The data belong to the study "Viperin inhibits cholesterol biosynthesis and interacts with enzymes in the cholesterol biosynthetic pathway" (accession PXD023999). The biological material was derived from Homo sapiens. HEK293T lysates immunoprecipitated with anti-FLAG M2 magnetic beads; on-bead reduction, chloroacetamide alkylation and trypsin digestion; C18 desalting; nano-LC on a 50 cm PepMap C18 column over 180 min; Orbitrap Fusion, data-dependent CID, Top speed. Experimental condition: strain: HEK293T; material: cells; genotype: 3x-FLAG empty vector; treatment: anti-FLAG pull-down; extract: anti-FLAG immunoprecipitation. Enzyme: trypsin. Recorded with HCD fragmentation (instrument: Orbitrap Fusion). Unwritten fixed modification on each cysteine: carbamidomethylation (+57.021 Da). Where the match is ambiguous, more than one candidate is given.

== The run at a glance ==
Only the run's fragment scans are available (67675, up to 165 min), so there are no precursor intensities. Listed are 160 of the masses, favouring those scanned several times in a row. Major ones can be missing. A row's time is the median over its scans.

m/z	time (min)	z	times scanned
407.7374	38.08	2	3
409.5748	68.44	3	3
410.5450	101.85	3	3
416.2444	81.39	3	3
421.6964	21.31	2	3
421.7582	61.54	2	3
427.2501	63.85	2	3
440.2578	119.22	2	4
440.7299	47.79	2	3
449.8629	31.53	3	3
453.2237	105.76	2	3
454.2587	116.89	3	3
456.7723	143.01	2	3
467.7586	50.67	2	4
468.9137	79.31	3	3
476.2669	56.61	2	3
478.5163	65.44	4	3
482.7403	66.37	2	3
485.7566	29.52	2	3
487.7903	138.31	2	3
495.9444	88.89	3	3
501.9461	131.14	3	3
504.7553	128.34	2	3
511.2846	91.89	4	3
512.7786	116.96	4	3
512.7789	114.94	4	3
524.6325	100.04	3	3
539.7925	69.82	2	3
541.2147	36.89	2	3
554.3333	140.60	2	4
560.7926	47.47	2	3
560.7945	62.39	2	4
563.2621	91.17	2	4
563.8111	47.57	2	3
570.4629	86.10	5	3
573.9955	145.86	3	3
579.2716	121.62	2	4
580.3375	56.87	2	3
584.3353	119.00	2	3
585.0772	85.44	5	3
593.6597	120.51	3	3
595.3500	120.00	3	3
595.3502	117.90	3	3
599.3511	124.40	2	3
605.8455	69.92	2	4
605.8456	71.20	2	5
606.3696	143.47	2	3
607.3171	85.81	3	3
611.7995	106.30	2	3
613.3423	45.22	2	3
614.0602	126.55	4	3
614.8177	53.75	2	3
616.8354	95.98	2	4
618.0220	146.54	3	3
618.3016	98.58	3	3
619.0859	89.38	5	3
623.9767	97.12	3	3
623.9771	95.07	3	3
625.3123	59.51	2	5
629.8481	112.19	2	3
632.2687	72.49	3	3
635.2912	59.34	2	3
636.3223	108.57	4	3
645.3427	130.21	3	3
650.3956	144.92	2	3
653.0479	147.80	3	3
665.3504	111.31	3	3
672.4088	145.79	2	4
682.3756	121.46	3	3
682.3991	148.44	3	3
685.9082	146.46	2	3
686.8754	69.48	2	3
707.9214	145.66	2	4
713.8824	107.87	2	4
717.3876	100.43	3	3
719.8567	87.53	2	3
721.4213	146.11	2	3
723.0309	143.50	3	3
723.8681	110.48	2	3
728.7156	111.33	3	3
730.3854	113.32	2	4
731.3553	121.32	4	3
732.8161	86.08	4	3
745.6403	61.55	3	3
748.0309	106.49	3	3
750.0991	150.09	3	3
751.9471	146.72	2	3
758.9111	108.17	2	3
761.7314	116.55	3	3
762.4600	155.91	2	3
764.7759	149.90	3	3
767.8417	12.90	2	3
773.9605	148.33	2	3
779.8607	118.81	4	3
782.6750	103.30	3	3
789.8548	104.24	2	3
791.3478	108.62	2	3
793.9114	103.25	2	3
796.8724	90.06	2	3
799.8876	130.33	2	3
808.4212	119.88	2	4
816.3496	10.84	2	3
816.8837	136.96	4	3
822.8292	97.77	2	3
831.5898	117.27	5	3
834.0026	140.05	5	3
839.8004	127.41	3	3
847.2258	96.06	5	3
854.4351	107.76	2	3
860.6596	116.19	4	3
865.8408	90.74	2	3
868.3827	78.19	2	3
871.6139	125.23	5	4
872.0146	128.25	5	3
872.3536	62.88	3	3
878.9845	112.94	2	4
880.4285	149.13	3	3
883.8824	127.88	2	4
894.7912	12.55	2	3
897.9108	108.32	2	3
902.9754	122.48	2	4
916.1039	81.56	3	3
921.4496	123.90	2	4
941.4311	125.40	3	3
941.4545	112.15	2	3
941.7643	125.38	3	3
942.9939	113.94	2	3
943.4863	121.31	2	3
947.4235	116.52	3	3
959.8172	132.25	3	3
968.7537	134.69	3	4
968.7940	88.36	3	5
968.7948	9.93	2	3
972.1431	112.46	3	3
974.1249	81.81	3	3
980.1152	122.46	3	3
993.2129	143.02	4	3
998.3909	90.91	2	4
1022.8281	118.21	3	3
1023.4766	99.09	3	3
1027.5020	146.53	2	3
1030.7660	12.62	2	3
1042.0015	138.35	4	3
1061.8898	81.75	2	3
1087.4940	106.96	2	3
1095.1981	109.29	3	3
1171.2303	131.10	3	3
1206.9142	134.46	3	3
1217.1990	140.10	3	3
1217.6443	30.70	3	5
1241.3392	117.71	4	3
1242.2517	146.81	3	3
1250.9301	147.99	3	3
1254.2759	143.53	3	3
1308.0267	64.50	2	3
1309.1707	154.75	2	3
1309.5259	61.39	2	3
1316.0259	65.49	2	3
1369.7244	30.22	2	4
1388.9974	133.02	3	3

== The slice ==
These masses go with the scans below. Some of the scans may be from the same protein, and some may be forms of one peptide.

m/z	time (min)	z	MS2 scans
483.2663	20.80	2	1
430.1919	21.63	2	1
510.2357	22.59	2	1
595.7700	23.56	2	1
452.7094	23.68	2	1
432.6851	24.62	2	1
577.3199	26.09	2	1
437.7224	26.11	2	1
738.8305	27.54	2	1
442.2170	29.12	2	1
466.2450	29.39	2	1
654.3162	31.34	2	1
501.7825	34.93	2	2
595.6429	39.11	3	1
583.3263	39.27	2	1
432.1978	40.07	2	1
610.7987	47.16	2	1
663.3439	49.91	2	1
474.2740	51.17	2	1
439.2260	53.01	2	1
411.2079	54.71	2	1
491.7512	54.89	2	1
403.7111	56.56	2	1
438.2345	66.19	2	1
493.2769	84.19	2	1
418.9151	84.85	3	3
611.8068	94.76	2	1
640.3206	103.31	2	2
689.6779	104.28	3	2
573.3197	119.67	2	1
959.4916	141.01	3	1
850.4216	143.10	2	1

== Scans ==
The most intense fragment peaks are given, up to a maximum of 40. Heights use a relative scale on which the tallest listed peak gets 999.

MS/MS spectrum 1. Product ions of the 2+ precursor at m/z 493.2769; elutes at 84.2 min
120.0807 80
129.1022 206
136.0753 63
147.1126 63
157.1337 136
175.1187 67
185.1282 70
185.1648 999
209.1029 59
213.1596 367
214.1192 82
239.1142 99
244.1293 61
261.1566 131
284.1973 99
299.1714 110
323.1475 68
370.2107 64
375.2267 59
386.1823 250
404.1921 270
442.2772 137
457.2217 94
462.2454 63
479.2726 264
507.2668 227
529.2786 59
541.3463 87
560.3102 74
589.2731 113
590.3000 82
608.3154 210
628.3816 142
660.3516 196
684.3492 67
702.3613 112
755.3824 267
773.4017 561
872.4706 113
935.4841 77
Identified fragments:
404.1921  y3
589.2731  y5
702.3613  y6
773.4017  y7
872.4706  y8
213.1596  b2
284.1973  b3
386.1823  y3-H2O
457.2217  y4-H2O
684.3492  y6-H2O
755.3824  y7-H2O
185.1648  a2
157.1337  internal-AL-CO
185.1282  internal-AL
209.1029  internal-AH
239.1142  internal-HT
299.1714  internal-ALN
323.1475  internal-NAH
370.2107  internal-ALNA
120.0807  Imm-F
Peptide matches:
#1 IVALNAHTF (very strong, 99%)
From: rRNA 2'-O-methyltransferase fibrillarin (FBL, P22087) (or a close relative)

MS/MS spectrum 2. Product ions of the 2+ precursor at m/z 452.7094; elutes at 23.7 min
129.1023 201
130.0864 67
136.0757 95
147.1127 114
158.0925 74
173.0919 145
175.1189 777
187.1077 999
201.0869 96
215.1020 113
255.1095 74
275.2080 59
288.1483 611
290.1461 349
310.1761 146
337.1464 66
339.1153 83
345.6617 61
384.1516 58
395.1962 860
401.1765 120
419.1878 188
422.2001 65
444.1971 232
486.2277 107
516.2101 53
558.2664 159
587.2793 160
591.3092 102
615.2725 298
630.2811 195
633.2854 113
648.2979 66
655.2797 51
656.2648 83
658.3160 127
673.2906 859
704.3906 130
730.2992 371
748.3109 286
Identified fragments:
175.1189  y1
290.1461  y2
419.1878  y3
288.1483  y4^2
345.6617  y5^2
395.1962  y6^2
215.1020  b2
486.2277  b4
615.2725  b5
730.2992  b6
158.0925  y1-NH3
401.1765  y3-H2O
558.2664  y4-NH3
673.2906  y5-NH3
337.1464  y5-NH3^2
187.1077  a2
587.2793  a5
444.1971  precursor-NH3^2
Peptide matches:
#1 DVDREDR (very strong, 99%)
From: Eukaryotic translation initiation factor 3 subunit A (EIF3A, Q14152)

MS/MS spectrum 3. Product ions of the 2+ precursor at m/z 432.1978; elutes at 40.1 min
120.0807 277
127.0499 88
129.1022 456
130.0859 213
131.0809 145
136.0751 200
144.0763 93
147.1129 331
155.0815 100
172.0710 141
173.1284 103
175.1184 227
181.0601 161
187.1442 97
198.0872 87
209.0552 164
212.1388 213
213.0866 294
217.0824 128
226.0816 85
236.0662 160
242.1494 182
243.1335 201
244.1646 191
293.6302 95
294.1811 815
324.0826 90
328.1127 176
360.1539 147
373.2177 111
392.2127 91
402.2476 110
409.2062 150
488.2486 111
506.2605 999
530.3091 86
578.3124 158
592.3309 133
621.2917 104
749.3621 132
Identified fragments:
147.1129  y1
294.1811  y2
409.2062  y3
506.2605  y4
621.2917  y5
172.0710  b2
129.1022  y1-H2O
130.0859  y1-NH3
488.2486  y4-H2O
226.0816  b3-NH3
144.0763  a2
213.0866  internal-DP
328.1127  internal-DPD
360.1539  internal-PDF
120.0807  Imm-F
Peptide matches:
#1 NGADPDFK (very strong, 99%)
From: Protein diaphanous homolog 1 (DIAPH1, O60610)

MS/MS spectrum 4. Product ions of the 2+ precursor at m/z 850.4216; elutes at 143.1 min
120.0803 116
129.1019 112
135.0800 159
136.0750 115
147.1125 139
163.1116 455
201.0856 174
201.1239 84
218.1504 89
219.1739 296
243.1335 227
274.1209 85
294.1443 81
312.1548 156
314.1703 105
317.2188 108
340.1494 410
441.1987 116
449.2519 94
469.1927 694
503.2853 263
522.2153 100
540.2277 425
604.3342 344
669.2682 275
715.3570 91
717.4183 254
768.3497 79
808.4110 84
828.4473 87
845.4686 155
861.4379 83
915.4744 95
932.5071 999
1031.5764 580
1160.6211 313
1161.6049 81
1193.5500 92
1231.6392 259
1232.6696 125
Identified fragments:
147.1125  y1
218.1504  y2
317.2188  y3
503.2853  y5
604.3342  y6
717.4183  y7
845.4686  y8
932.5071  y9
1031.5764  y10
1160.6211  y11
1231.6392  y12
340.1494  b3
469.1927  b4
540.2277  b5
669.2682  b6
768.3497  b7
129.1019  y1-H2O
201.1239  y2-NH3
828.4473  y8-NH3
915.4744  y9-NH3
522.2153  b5-H2O
312.1548  a3
441.1987  a4
201.0856  internal-EA
243.1335  internal-LE
314.1703  internal-LEA
Peptide matches:
#1 [Gln->pyro-Glu]-QDLEAEVSQLTGEVAK (very strong, 99%)
From: Protein diaphanous homolog 1 (DIAPH1, O60610)

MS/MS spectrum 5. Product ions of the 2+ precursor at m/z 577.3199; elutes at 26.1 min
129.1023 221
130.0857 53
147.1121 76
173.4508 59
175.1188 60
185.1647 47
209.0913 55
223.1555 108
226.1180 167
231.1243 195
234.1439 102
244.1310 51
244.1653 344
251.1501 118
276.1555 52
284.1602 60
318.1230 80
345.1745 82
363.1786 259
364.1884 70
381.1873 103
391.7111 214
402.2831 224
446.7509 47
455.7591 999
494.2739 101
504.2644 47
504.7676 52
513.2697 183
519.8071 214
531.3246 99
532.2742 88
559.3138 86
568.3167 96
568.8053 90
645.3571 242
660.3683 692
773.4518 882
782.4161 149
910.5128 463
Identified fragments:
147.1121  y1
402.2831  y3
531.3246  y4
660.3683  y5
773.4518  y6
910.5128  y7
455.7591  y7^2
519.8071  y8^2
244.1310  b2
381.1873  b3
494.2739  b4
504.2644  b8^2
129.1023  y1-H2O
130.0857  y1-NH3
446.7509  y7-H2O^2
226.1180  b2-H2O
363.1786  b3-H2O
568.3167  precursor-H2O^2
568.8053  precursor-NH3^2
223.1555  internal-HI-CO
251.1501  internal-HI
504.7676  b8^2 isotope
Peptide matches:
#1 DKHIEEVRK (very strong, 99%)
From: Stathmin (STMN1, P16949)

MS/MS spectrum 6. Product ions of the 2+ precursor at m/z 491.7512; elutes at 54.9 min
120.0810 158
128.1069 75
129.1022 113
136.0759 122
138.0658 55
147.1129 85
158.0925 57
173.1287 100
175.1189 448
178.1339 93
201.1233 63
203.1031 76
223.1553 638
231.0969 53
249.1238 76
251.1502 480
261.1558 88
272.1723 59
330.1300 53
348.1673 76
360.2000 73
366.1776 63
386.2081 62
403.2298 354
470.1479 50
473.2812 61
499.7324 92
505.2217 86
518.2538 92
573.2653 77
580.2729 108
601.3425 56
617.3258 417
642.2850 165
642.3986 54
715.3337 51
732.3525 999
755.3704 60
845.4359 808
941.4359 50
Identified fragments:
175.1189  y1
403.2298  y3
518.2538  y4
617.3258  y5
732.3525  y6
845.4359  y7
251.1502  b2
366.1776  b3
580.2729  b5
158.0925  y1-NH3
348.1673  b3-H2O
223.1553  a2
330.1300  internal-DVD
Peptide matches:
#1 HLDVDLDR (very strong, 99%)
From: Brefeldin A-inhibited guanine nucleotide-exchange protein 2 (ARFGEF2, Q9Y6D5)

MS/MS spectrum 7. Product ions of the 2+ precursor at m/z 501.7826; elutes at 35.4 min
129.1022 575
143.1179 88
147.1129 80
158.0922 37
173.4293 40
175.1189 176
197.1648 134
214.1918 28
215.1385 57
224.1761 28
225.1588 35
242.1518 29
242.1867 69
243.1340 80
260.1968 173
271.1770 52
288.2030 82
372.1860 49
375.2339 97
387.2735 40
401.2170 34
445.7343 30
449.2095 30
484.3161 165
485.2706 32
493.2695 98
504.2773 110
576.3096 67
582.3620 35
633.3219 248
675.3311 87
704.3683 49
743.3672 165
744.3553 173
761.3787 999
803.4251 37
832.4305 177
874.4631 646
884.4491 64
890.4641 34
Identified fragments:
175.1189  y1
288.2030  y2
375.2339  y3
504.2773  y4
633.3219  y5
761.3787  y6
874.4631  y7
242.1867  b2
158.0922  y1-NH3
271.1770  y2-NH3
743.3672  y6-H2O
744.3553  y6-NH3
372.1860  y6-H2O^2
224.1761  b2-H2O
225.1588  b2-NH3
214.1918  a2
493.2695  precursor-NH3^2
242.1518  internal-IQ
Peptide matches:
#1 KIQEESLR (very strong, 99%)
From: Eukaryotic translation initiation factor 3 subunit C (EIF3C, Q99613) (or a close relative)

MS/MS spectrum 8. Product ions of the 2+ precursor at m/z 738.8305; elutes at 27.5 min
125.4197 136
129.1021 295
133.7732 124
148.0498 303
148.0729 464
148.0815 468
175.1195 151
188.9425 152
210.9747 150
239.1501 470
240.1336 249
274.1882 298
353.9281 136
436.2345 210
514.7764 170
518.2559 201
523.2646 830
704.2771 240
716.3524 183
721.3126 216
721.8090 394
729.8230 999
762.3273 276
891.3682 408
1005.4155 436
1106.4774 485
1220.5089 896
Identified fragments:
175.1195  y1
274.1882  y2
518.2559  y4
762.3273  y6
891.3682  y7
1005.4155  y8
1106.4774  y9
1220.5089  y10
239.1501  b2-H2O
240.1336  b2-NH3
729.8230  precursor-H2O^2
Peptide matches:
#1 QKNTNEEDDEVR (very strong, 99%)
From: Double-strand break repair protein MRE11 (MRE11, P49959)

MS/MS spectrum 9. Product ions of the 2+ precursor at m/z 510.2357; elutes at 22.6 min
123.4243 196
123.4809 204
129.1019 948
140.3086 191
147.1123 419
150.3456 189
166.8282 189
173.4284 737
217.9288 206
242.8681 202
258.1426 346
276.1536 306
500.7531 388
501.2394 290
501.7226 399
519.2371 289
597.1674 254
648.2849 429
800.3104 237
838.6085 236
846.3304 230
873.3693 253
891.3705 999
Identified fragments:
147.1123  y1
276.1536  y2
519.2371  y5
648.2849  y6
891.3705  y8
501.2394  b4
873.3693  b8
129.1019  y1-H2O
258.1426  y2-H2O
501.7226  precursor-NH3^2
Peptide matches:
#1 KDQEGGEEK (very strong, 99%)
From: Protein diaphanous homolog 1 (DIAPH1, O60610)

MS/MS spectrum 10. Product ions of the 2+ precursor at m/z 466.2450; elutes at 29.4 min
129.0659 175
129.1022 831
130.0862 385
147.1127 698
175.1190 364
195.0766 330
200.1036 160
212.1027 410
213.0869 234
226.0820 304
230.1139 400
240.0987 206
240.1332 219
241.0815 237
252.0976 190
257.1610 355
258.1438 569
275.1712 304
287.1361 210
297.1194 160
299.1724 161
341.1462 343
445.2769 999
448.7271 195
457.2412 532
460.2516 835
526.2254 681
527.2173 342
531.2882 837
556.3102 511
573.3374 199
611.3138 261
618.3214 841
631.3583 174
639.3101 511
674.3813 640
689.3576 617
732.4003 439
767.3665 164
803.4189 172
Identified fragments:
147.1127  y1
275.1712  y2
445.2769  y4
573.3374  y5
674.3813  y6
803.4189  y7
129.1022  y1-H2O
130.0862  y1-NH3
257.1610  y2-H2O
258.1438  y2-NH3
556.3102  y5-NH3
240.0987  b2-H2O
241.0815  b2-NH3
341.1462  b3-H2O
526.2254  b5-H2O
639.3101  b6-H2O
767.3665  b7-H2O
230.1139  a2
457.2412  precursor-H2O^2
287.1361  internal-TQG
299.1724  internal-QGL
Peptide matches:
#1 QETQGLQK (very strong, 99%)
From: Structural maintenance of chromosomes protein 4 (SMC4, Q9NTJ3)

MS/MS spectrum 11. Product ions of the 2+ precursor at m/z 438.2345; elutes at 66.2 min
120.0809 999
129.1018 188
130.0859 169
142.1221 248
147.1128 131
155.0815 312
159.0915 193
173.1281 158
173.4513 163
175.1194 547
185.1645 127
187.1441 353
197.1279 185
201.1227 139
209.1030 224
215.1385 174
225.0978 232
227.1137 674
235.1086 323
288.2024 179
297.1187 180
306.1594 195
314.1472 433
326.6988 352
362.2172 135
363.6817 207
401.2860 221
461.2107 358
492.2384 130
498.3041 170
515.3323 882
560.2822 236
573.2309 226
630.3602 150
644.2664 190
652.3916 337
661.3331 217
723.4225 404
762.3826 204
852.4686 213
Identified fragments:
227.1137  y2
314.1472  y3
461.2107  y4
560.2822  y5
661.3331  y6
762.3826  y7
215.1385  b2
209.1030  y2-H2O
197.1279  b2-H2O
187.1441  a2
120.0809  Imm-F
Peptide matches:
#1 ITTVFSHA (very strong, 99%)
From: Small ribosomal subunit protein eS27 (RPS27, P42677) (or a close relative)

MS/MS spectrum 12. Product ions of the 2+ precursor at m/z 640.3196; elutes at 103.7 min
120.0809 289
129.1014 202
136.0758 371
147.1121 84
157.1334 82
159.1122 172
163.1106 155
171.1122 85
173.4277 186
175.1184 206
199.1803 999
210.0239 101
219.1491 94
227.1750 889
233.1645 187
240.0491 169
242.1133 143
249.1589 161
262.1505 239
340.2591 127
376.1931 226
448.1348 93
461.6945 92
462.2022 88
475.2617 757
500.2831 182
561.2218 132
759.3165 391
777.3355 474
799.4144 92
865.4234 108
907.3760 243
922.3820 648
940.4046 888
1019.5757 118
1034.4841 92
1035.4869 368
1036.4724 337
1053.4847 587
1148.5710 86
Identified fragments: no ion series assigned
Peptide matches: unknown

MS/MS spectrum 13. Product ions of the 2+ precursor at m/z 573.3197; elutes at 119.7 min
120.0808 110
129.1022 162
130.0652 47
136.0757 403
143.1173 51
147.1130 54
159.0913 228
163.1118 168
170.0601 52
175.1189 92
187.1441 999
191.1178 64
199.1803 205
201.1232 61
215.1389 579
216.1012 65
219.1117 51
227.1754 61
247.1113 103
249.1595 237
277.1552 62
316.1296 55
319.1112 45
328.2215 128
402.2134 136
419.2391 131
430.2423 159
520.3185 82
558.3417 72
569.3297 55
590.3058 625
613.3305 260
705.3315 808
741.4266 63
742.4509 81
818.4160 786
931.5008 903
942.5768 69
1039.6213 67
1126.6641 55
Identified fragments:
175.1189  y1
419.2391  y3
590.3058  y5
705.3315  y6
818.4160  y7
931.5008  y8
215.1389  b2
328.2215  b3
402.2134  y3-NH3
187.1441  a2
199.1803  internal-LL-CO
227.1754  internal-LL
120.0808  Imm-F
Peptide matches:
#1 TLLLDGNPFR (very strong, 99%)
From: Leucine-rich repeat-containing protein 40 (LRRC40, Q9H9A6)

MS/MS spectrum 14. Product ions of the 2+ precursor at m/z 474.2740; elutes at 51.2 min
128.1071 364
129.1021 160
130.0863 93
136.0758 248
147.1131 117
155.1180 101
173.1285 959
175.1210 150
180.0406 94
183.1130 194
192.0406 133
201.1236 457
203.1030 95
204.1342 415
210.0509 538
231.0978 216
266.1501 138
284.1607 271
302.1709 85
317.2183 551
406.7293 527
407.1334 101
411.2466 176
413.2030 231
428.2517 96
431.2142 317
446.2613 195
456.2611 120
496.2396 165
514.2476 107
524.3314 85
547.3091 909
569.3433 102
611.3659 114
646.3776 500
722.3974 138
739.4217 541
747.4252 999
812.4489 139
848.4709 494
Identified fragments:
147.1131  y1
204.1342  y2
317.2183  y3
446.2613  y4
547.3091  y5
646.3776  y6
747.4252  y7
848.4709  y8
201.1236  b2
302.1709  b3
129.1021  y1-H2O
130.0863  y1-NH3
428.2517  y4-H2O
183.1130  b2-H2O
284.1607  b3-H2O
173.1285  a2
203.1030  internal-TT
231.0978  internal-TE
431.2142  internal-TVTE
Peptide matches:
#1 VTTVTEIGK (very strong, 99%)
From: Coatomer subunit alpha (COPA, P53621)

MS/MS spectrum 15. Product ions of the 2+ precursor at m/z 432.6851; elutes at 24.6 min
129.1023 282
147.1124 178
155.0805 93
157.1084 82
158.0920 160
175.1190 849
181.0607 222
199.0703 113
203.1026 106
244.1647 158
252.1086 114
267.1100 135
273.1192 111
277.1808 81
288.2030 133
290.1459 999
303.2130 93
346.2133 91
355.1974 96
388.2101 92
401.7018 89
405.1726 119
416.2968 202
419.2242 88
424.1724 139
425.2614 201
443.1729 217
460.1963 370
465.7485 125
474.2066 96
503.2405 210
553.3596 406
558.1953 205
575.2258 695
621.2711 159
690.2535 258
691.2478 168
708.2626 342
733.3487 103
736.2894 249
Identified fragments:
175.1190  y1
290.1459  y2
405.1726  y3
708.2626  y6
460.1963  b4
575.2258  b5
690.2535  b6
157.1084  y1-H2O
158.0920  y1-NH3
273.1192  y2-NH3
443.1729  b4-NH3
558.1953  b5-NH3
424.1724  precursor-NH3^2
Peptide matches:
#1 RGMDDDR (very strong, 99%)
From: Eukaryotic translation initiation factor 3 subunit A (EIF3A, Q14152)

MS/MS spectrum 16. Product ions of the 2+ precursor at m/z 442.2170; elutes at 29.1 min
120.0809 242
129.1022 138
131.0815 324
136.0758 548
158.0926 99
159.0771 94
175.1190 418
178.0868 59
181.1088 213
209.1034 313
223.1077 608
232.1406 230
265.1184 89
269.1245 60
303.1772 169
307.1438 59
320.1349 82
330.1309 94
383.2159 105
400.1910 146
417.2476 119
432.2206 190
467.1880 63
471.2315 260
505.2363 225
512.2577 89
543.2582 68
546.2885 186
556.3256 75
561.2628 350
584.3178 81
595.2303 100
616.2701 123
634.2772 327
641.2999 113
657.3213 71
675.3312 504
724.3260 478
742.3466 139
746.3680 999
Identified fragments:
175.1190  y1
417.2476  y3
546.2885  y4
675.3312  y5
746.3680  y6
209.1034  b2
467.1880  b4
158.0926  y1-NH3
657.3213  y5-H2O
320.1349  b3-H2O
181.1088  a2
330.1309  internal-AEE
Peptide matches:
#1 HAEELER (very strong, 99%)
From: Signal recognition particle subunit SRP68 (SRP68, Q9UHB9)

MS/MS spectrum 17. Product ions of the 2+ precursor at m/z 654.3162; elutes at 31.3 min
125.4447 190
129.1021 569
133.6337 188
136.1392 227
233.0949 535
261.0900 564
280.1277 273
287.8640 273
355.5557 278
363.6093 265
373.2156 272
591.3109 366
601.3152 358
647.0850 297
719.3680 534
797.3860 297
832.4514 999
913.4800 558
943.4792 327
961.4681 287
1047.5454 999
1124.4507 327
Identified fragments:
591.3109  y5
719.3680  y6
832.4514  y7
1047.5454  y9
261.0900  b2
129.1021  y1-H2O
943.4792  y8-NH3
233.0949  a2
Peptide matches:
#1 MESQLQNDSKK (strong, 90%)
From: Structural maintenance of chromosomes protein 4 (SMC4, Q9NTJ3)

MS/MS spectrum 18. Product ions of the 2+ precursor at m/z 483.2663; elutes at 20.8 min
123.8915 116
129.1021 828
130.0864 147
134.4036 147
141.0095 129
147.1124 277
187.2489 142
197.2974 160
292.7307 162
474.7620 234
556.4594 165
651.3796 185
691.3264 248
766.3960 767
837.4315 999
Identified fragments:
147.1124  y1
766.3960  y7
837.4315  y8
691.3264  b7
129.1021  y1-H2O
130.0864  y1-NH3
Peptide matches:
#1 KADSSTTKK (very strong, 99%)
From: Protein DEK (DEK, P35659)

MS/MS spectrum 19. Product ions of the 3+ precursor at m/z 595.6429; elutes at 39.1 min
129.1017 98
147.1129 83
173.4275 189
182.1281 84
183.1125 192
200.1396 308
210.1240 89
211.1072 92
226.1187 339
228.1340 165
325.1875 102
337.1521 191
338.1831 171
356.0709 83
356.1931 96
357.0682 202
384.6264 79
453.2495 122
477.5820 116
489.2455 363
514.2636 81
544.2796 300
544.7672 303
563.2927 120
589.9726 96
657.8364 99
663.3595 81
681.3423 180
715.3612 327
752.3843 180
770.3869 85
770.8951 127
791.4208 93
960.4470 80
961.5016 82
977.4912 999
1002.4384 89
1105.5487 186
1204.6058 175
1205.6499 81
Identified fragments:
544.2796  y5
681.3423  y6
752.3843  y7
977.4912  y9
489.2455  y9^2
1105.5487  y10
1204.6058  y11
715.3612  y13^2
228.1340  b2
356.1931  b3
453.2495  b4
960.4470  y9-NH3
544.7672  y10-NH3^2
657.8364  y12-H2O^2
770.3869  y14-H2O^2
770.8951  y14-NH3^2
210.1240  b2-H2O
211.1072  b2-NH3
338.1831  b3-H2O
563.2927  b5-H2O
200.1396  a2
589.9726  precursor-NH3^3
226.1187  internal-QP
325.1875  internal-VQP
Peptide matches:
#1 QVQPQVQPQAHSQGPR (very strong, 99%)
From: Cip1-interacting zinc finger protein (CIZ1, Q9ULV3)

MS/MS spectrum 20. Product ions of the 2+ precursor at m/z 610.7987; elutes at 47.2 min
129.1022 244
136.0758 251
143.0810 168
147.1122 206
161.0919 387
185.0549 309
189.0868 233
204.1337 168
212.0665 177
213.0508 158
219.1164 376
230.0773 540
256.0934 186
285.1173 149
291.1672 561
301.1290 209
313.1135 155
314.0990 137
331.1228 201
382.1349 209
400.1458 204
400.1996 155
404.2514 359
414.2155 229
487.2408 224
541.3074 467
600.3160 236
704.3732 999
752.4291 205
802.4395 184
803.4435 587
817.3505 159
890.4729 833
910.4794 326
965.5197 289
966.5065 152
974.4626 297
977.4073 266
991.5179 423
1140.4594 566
Identified fragments:
147.1122  y1
204.1337  y2
291.1672  y3
404.2514  y4
541.3074  y5
704.3732  y6
803.4435  y7
890.4729  y8
991.5179  y9
230.0773  b2
331.1228  b3
817.3505  b7
129.1022  y1-H2O
212.0665  b2-H2O
213.0508  b2-NH3
313.1135  b3-H2O
314.0990  b3-NH3
400.1458  b4-H2O
161.0919  internal-TS-CO
189.0868  internal-TS
301.1290  internal-YH
400.1996  internal-VYH
414.2155  internal-YHI
136.0758  Imm-Y
Peptide matches:
#1 DNTSVYHISGK (very strong, 99%)
From: Structural maintenance of chromosomes protein 4 (SMC4, Q9NTJ3)

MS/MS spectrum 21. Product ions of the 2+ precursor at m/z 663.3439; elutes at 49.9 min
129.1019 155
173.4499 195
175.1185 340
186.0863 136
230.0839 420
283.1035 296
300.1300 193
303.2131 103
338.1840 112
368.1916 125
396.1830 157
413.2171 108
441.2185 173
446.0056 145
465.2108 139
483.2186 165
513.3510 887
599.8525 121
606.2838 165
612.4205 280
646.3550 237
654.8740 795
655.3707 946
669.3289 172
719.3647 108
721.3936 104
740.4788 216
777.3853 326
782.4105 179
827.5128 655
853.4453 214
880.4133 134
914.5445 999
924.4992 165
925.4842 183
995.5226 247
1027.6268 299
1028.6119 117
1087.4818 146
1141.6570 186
Identified fragments:
175.1185  y1
441.2185  y3
669.3289  y5
782.4105  y6
853.4453  y7
995.5226  y9
Peptide matches:
#1 TTQAAAIIDHER (strong, 90%)
From: Serine/threonine-protein kinase MRCK alpha (CDC42BPA, Q5VT25)

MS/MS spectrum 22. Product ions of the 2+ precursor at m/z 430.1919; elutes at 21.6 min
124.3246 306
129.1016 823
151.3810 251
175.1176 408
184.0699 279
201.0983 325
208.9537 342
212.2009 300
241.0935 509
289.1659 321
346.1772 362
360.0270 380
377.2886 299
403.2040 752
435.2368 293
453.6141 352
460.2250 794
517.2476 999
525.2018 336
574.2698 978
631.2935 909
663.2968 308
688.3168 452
Identified fragments:
175.1176  y1
289.1659  y3
346.1772  y4
403.2040  y5
460.2250  y6
517.2476  y7
574.2698  y8
631.2935  y9
688.3168  y10
Peptide matches:
#1 GGGGGGGGGGGGR (very strong, 99%)
From: rRNA 2'-O-methyltransferase fibrillarin (FBL, P22087) (or a close relative)

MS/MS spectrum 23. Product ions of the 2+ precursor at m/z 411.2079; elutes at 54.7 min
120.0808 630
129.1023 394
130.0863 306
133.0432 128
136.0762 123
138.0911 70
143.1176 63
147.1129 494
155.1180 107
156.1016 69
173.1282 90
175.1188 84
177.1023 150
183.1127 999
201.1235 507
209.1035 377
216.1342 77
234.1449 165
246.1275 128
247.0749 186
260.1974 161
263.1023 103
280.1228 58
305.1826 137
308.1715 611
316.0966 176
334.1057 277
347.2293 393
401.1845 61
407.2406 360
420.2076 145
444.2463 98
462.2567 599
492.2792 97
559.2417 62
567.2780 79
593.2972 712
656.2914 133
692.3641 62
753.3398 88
Identified fragments:
147.1129  y1
260.1974  y2
347.2293  y3
462.2567  y4
593.2972  y5
692.3641  y6
129.1023  y1-H2O
130.0863  y1-NH3
444.2463  y4-H2O
201.1235  a2
316.0966  internal-MDS-H2O
334.1057  internal-MDS
Peptide matches:
#1 EVMDSLK (very strong, 99%)
From: Structural maintenance of chromosomes protein 4 (SMC4, Q9NTJ3)
Further peaks fit a co-eluting peptide: AHVVPCFDASK, charge 3, m/z 410.87; its peaks: b2 209.1035, y2 234.1449, y3 305.1826, b3 308.1715, b4 407.2406, y4 420.2076, y5 567.2780

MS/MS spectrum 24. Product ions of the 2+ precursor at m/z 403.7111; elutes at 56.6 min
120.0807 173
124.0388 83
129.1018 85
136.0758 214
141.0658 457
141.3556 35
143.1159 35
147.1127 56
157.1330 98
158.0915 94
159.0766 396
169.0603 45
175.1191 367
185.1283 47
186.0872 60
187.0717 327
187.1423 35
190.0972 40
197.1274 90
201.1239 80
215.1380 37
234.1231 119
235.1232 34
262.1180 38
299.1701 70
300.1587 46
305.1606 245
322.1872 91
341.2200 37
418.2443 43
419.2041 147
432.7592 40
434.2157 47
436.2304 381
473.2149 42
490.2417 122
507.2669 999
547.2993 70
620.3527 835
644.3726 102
Identified fragments:
175.1191  y1
322.1872  y2
436.2304  y3
507.2669  y4
620.3527  y5
187.0717  b2
300.1587  b3
158.0915  y1-NH3
305.1606  y2-NH3
419.2041  y3-NH3
490.2417  y4-NH3
169.0603  b2-H2O
159.0766  a2
157.1330  internal-LA-CO
185.1283  internal-LA
186.0872  internal-AN
234.1231  internal-NF-CO
262.1180  internal-NF
299.1701  internal-LAN
120.0807  Imm-F
Peptide matches:
#1 GELANFR (very strong, 99%)
From: Brefeldin A-inhibited guanine nucleotide-exchange protein 2 (ARFGEF2, Q9Y6D5) (or a close relative)

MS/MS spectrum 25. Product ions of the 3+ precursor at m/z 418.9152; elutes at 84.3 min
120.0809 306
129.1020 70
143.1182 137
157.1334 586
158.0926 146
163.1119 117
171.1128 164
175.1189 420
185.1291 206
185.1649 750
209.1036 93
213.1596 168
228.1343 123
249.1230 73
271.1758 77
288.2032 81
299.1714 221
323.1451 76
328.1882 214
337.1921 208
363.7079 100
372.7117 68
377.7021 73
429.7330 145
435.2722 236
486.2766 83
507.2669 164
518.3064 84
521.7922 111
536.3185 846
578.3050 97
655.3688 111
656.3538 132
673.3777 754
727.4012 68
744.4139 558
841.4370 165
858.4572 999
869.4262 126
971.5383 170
Against scan 1, the neutral mass is about 269.18 Da heavier. Recurring here: scan 1's b2. Shifted by that mass: scan 1's y3 to 673.3777 (y5 here), y5 to 858.4572 (y7 here), y6 to 971.5383 (y8 here).
Identified fragments:
175.1189  y1
288.2032  y2
435.2722  y3
536.3185  y4
673.3777  y5
337.1921  y5^2
744.4139  y6
372.7117  y6^2
858.4572  y7
429.7330  y7^2
971.5383  y8
486.2766  y8^2
521.7922  y9^2
213.1596  b2
158.0926  y1-NH3
271.1758  y2-NH3
518.3064  y4-H2O
655.3688  y5-H2O
656.3538  y5-NH3
328.1882  y5-H2O^2
363.7079  y6-H2O^2
841.4370  y7-NH3
185.1649  a2
143.1182  internal-VA-CO
157.1334  internal-AL-CO
171.1128  internal-VA
185.1291  internal-AL
209.1036  internal-AH
228.1343  internal-LN
249.1230  internal-TF
299.1714  internal-ALN
323.1451  internal-NAH
120.0809  Imm-F
Peptide matches:
#1 IVALNAHTFLR (very strong, 99%)
From: rRNA 2'-O-methyltransferase fibrillarin (FBL, P22087) (or a close relative)

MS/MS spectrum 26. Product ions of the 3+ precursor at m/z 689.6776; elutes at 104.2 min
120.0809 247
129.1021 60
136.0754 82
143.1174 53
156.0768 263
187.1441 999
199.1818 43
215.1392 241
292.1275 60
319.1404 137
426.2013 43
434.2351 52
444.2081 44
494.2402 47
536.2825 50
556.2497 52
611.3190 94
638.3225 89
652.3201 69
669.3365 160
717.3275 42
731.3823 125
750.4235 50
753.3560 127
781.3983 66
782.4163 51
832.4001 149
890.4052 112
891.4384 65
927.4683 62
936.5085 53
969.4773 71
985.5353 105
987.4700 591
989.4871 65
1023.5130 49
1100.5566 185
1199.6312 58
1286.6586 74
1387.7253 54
Identified fragments:
156.0768  y1
319.1404  y2
652.3201  y5
753.3560  y6
890.4052  y7
987.4700  y8
494.2402  y8^2
1100.5566  y9
1199.6312  y10
1286.6586  y11
1387.7253  y12
781.3983  y14^2
215.1392  b2
187.1441  a2
556.2497  internal-PHTGY
669.3365  internal-PHTGYI
120.0809  Imm-F
136.0754  Imm-Y
Peptide matches:
#1 TLSGFSSTSVLPHTGYIYH (very strong, 99%)
From: U4/U6 small nuclear ribonucleoprotein Prp31 (PRPF31, Q8WWY3)

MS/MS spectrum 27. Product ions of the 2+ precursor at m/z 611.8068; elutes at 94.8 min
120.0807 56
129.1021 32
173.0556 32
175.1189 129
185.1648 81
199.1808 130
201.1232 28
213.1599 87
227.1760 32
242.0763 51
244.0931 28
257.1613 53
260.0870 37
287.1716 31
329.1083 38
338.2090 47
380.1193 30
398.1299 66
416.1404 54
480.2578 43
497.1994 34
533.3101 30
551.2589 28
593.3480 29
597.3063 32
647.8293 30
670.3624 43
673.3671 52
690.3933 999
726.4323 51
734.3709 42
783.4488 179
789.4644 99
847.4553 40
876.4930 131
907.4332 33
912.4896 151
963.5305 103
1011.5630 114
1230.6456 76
Identified fragments:
175.1189  y1
480.2578  y4
593.3480  y5
690.3933  y6
789.4644  y7
876.4930  y8
963.5305  y9
173.0556  b2
260.0870  b3
673.3671  y6-NH3
242.0763  b3-H2O
329.1083  b4-H2O
416.1404  b5-H2O
201.1232  internal-LS
120.0807  Imm-F
Peptide matches:
#1 DGSSSVPLSFAR (very strong, 99%)
From: Nucleolar MIF4G domain-containing protein 1 (NOM1, Q5C9Z4)

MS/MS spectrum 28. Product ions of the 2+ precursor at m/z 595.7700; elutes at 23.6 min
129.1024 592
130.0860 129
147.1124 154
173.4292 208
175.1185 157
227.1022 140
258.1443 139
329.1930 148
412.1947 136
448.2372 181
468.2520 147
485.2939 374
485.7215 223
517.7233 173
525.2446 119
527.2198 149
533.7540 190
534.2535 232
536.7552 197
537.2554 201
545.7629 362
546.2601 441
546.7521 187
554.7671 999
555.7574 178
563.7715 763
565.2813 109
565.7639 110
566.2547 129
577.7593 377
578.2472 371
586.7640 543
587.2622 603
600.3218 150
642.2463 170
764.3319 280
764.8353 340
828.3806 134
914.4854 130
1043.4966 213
Identified fragments:
175.1185  y1
329.1930  y3
485.2939  y4
600.3218  y5
517.7233  y9^2
485.7215  y9-CH4SO^2
412.1947  b4-CH4SO
527.2198  b5-CH4SO
642.2463  b6-CH4SO
563.7715  precursor-CH4SO^2
586.7640  precursor-H2O^2
587.2622  precursor-NH3^2
Peptide matches:
#1 RGM[Oxidation]DDDRGPR (very strong, 99%)
From: Eukaryotic translation initiation factor 3 subunit A (EIF3A, Q14152)

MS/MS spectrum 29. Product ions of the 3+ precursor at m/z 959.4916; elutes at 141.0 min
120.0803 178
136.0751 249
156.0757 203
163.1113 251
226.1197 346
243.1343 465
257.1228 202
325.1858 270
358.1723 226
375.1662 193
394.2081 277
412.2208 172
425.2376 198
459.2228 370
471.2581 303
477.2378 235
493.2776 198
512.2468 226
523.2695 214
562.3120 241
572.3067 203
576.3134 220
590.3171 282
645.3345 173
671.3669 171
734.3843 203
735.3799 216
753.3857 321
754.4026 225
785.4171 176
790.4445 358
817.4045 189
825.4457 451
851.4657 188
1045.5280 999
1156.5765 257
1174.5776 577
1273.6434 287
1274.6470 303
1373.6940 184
Identified fragments: no ion series assigned
Peptide matches: no reliable match

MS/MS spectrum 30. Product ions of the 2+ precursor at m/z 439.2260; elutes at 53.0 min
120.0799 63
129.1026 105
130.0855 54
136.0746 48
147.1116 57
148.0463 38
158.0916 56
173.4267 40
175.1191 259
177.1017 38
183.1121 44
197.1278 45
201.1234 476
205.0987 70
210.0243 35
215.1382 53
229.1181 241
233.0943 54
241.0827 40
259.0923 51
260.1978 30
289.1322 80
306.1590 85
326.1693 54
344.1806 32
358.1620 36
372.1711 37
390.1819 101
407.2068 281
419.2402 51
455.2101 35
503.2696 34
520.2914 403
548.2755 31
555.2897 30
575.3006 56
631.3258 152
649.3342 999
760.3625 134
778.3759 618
Identified fragments:
175.1191  y1
306.1590  y2
407.2068  y3
520.2914  y4
649.3342  y5
778.3759  y6
229.1181  b2
358.1620  b3
158.0916  y1-NH3
289.1322  y2-NH3
390.1819  y3-NH3
503.2696  y4-NH3
631.3258  y5-H2O
760.3625  y6-H2O
201.1234  a2
197.1278  internal-IT-H2O
205.0987  internal-TM-CO
215.1382  internal-IT
233.0943  internal-TM
241.0827  internal-EE-H2O
259.0923  internal-EE
326.1693  internal-EIT-H2O
344.1806  internal-EIT
Peptide matches:
#1 VEEITMR (very strong, 99%)
From: Double-strand-break repair protein rad21 homolog (RAD21, O60216)

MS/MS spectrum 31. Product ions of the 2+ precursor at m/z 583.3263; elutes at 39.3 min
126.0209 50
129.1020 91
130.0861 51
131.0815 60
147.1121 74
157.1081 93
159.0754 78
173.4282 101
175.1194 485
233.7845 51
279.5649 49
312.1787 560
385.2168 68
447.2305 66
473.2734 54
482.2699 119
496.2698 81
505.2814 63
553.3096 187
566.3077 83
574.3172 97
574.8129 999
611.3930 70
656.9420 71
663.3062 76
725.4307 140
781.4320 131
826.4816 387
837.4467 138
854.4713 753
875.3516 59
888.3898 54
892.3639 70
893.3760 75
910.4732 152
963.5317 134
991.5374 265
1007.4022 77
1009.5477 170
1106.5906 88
Identified fragments:
175.1194  y1
312.1787  y2
781.4320  y6
910.4732  y7
1009.5477  y8
505.2814  y8^2
385.2168  b3
611.3930  b5
725.4307  b6
854.4713  b7
991.5374  b8
496.2698  b8^2
157.1081  y1-H2O
447.2305  y7-NH3^2
837.4467  b7-NH3
826.4816  a7
574.3172  precursor-H2O^2
574.8129  precursor-NH3^2
Peptide matches:
#1 RVEILNEHR (very strong, 99%)
From: Structural maintenance of chromosomes protein 4 (SMC4, Q9NTJ3)

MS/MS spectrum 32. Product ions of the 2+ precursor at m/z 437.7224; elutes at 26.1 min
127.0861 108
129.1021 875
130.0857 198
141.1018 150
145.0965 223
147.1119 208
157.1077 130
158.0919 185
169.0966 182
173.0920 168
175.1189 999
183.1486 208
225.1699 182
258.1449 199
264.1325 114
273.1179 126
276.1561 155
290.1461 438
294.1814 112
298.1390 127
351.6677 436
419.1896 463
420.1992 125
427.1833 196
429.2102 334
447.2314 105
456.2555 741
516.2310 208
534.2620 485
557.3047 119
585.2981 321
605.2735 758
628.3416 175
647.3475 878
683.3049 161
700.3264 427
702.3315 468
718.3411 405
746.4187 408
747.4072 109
Identified fragments:
175.1189  y1
290.1461  y2
419.1896  y3
718.3411  y6
456.2555  b4
585.2981  b5
700.3264  b6
157.1077  y1-H2O
158.0919  y1-NH3
273.1179  y2-NH3
683.3049  b6-NH3
557.3047  a5
429.2102  precursor-NH3^2
Peptide matches:
#1 RIADEDR (very strong, 98%)
From: Eukaryotic translation initiation factor 3 subunit A (EIF3A, Q14152)
Further peaks fit a co-eluting peptide: KVISSANR, charge 2, m/z 437.76; its peaks: y4 447.2314, y5 534.2620, y6 647.3475, y7 746.4187

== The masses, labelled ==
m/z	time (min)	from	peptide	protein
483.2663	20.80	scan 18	KADSSTTKK	DEK
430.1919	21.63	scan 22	GGGGGGGGGGGGR	FBL (or a close relative)
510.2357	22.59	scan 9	KDQEGGEEK	DIAPH1
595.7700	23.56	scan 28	RGM[Oxidation]DDDRGPR	EIF3A
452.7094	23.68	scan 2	DVDREDR	EIF3A
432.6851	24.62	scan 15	RGMDDDR	EIF3A
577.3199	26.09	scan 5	DKHIEEVRK	STMN1
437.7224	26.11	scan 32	RIADEDR	EIF3A
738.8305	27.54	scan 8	QKNTNEEDDEVR	MRE11
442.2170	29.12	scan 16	HAEELER	SRP68
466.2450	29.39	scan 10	QETQGLQK	SMC4
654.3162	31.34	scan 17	MESQLQNDSKK	SMC4
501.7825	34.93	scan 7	KIQEESLR	EIF3C (or a close relative)
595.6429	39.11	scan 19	QVQPQVQPQAHSQGPR	CIZ1
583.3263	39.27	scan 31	RVEILNEHR	SMC4
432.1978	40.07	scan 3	NGADPDFK	DIAPH1
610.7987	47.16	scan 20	DNTSVYHISGK	SMC4
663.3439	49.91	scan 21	TTQAAAIIDHER	CDC42BPA
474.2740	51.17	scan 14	VTTVTEIGK	COPA
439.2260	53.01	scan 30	VEEITMR	RAD21
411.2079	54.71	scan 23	EVMDSLK	SMC4
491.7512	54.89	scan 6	HLDVDLDR	ARFGEF2
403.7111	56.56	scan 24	GELANFR	ARFGEF2 (or a close relative)
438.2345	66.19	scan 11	ITTVFSHA	RPS27 (or a close relative)
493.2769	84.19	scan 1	IVALNAHTF	FBL (or a close relative)
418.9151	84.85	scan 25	IVALNAHTFLR	FBL (or a close relative)
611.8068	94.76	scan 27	DGSSSVPLSFAR	NOM1
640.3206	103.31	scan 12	no label	-
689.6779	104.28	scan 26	TLSGFSSTSVLPHTGYIYH	PRPF31
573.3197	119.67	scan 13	TLLLDGNPFR	LRRC40
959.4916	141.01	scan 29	no label	-
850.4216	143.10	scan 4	[Gln->pyro-Glu]-QDLEAEVSQLTGEVAK	DIAPH1

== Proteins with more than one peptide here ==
- Scans 1, 22 and 25: 3 peptides of rRNA 2'-O-methyltransferase fibrillarin (FBL, P22087). These scans cover residues 47-59 and 245-255 of its 321 residues. Each could also come from a close relative.
- Scans 2, 15, 28 and 32: 4 peptides of Eukaryotic translation initiation factor 3 subunit A (EIF3A, Q14152). These scans cover residues 960-969, 1000-1006 and 1232-1238 of its 1382 residues.
- Scans 3, 4 and 9: 3 peptides of Protein diaphanous homolog 1 (DIAPH1, O60610). These scans cover residues 446-453, 535-550 and 830-838 of its 1272 residues.
- Scans 6 and 24: 2 peptides of Brefeldin A-inhibited guanine nucleotide-exchange protein 2 (ARFGEF2, Q9Y6D5). These scans cover residues 1172-1178 and 1502-1509 of its 1785 residues. 1 of the peptides could also come from a close relative.
- Scans 10, 17, 20, 23 and 31: 5 peptides of Structural maintenance of chromosomes protein 4 (SMC4, Q9NTJ3). These scans cover residues 192-202, 273-281, 462-476 and 779-789 of its 1288 residues.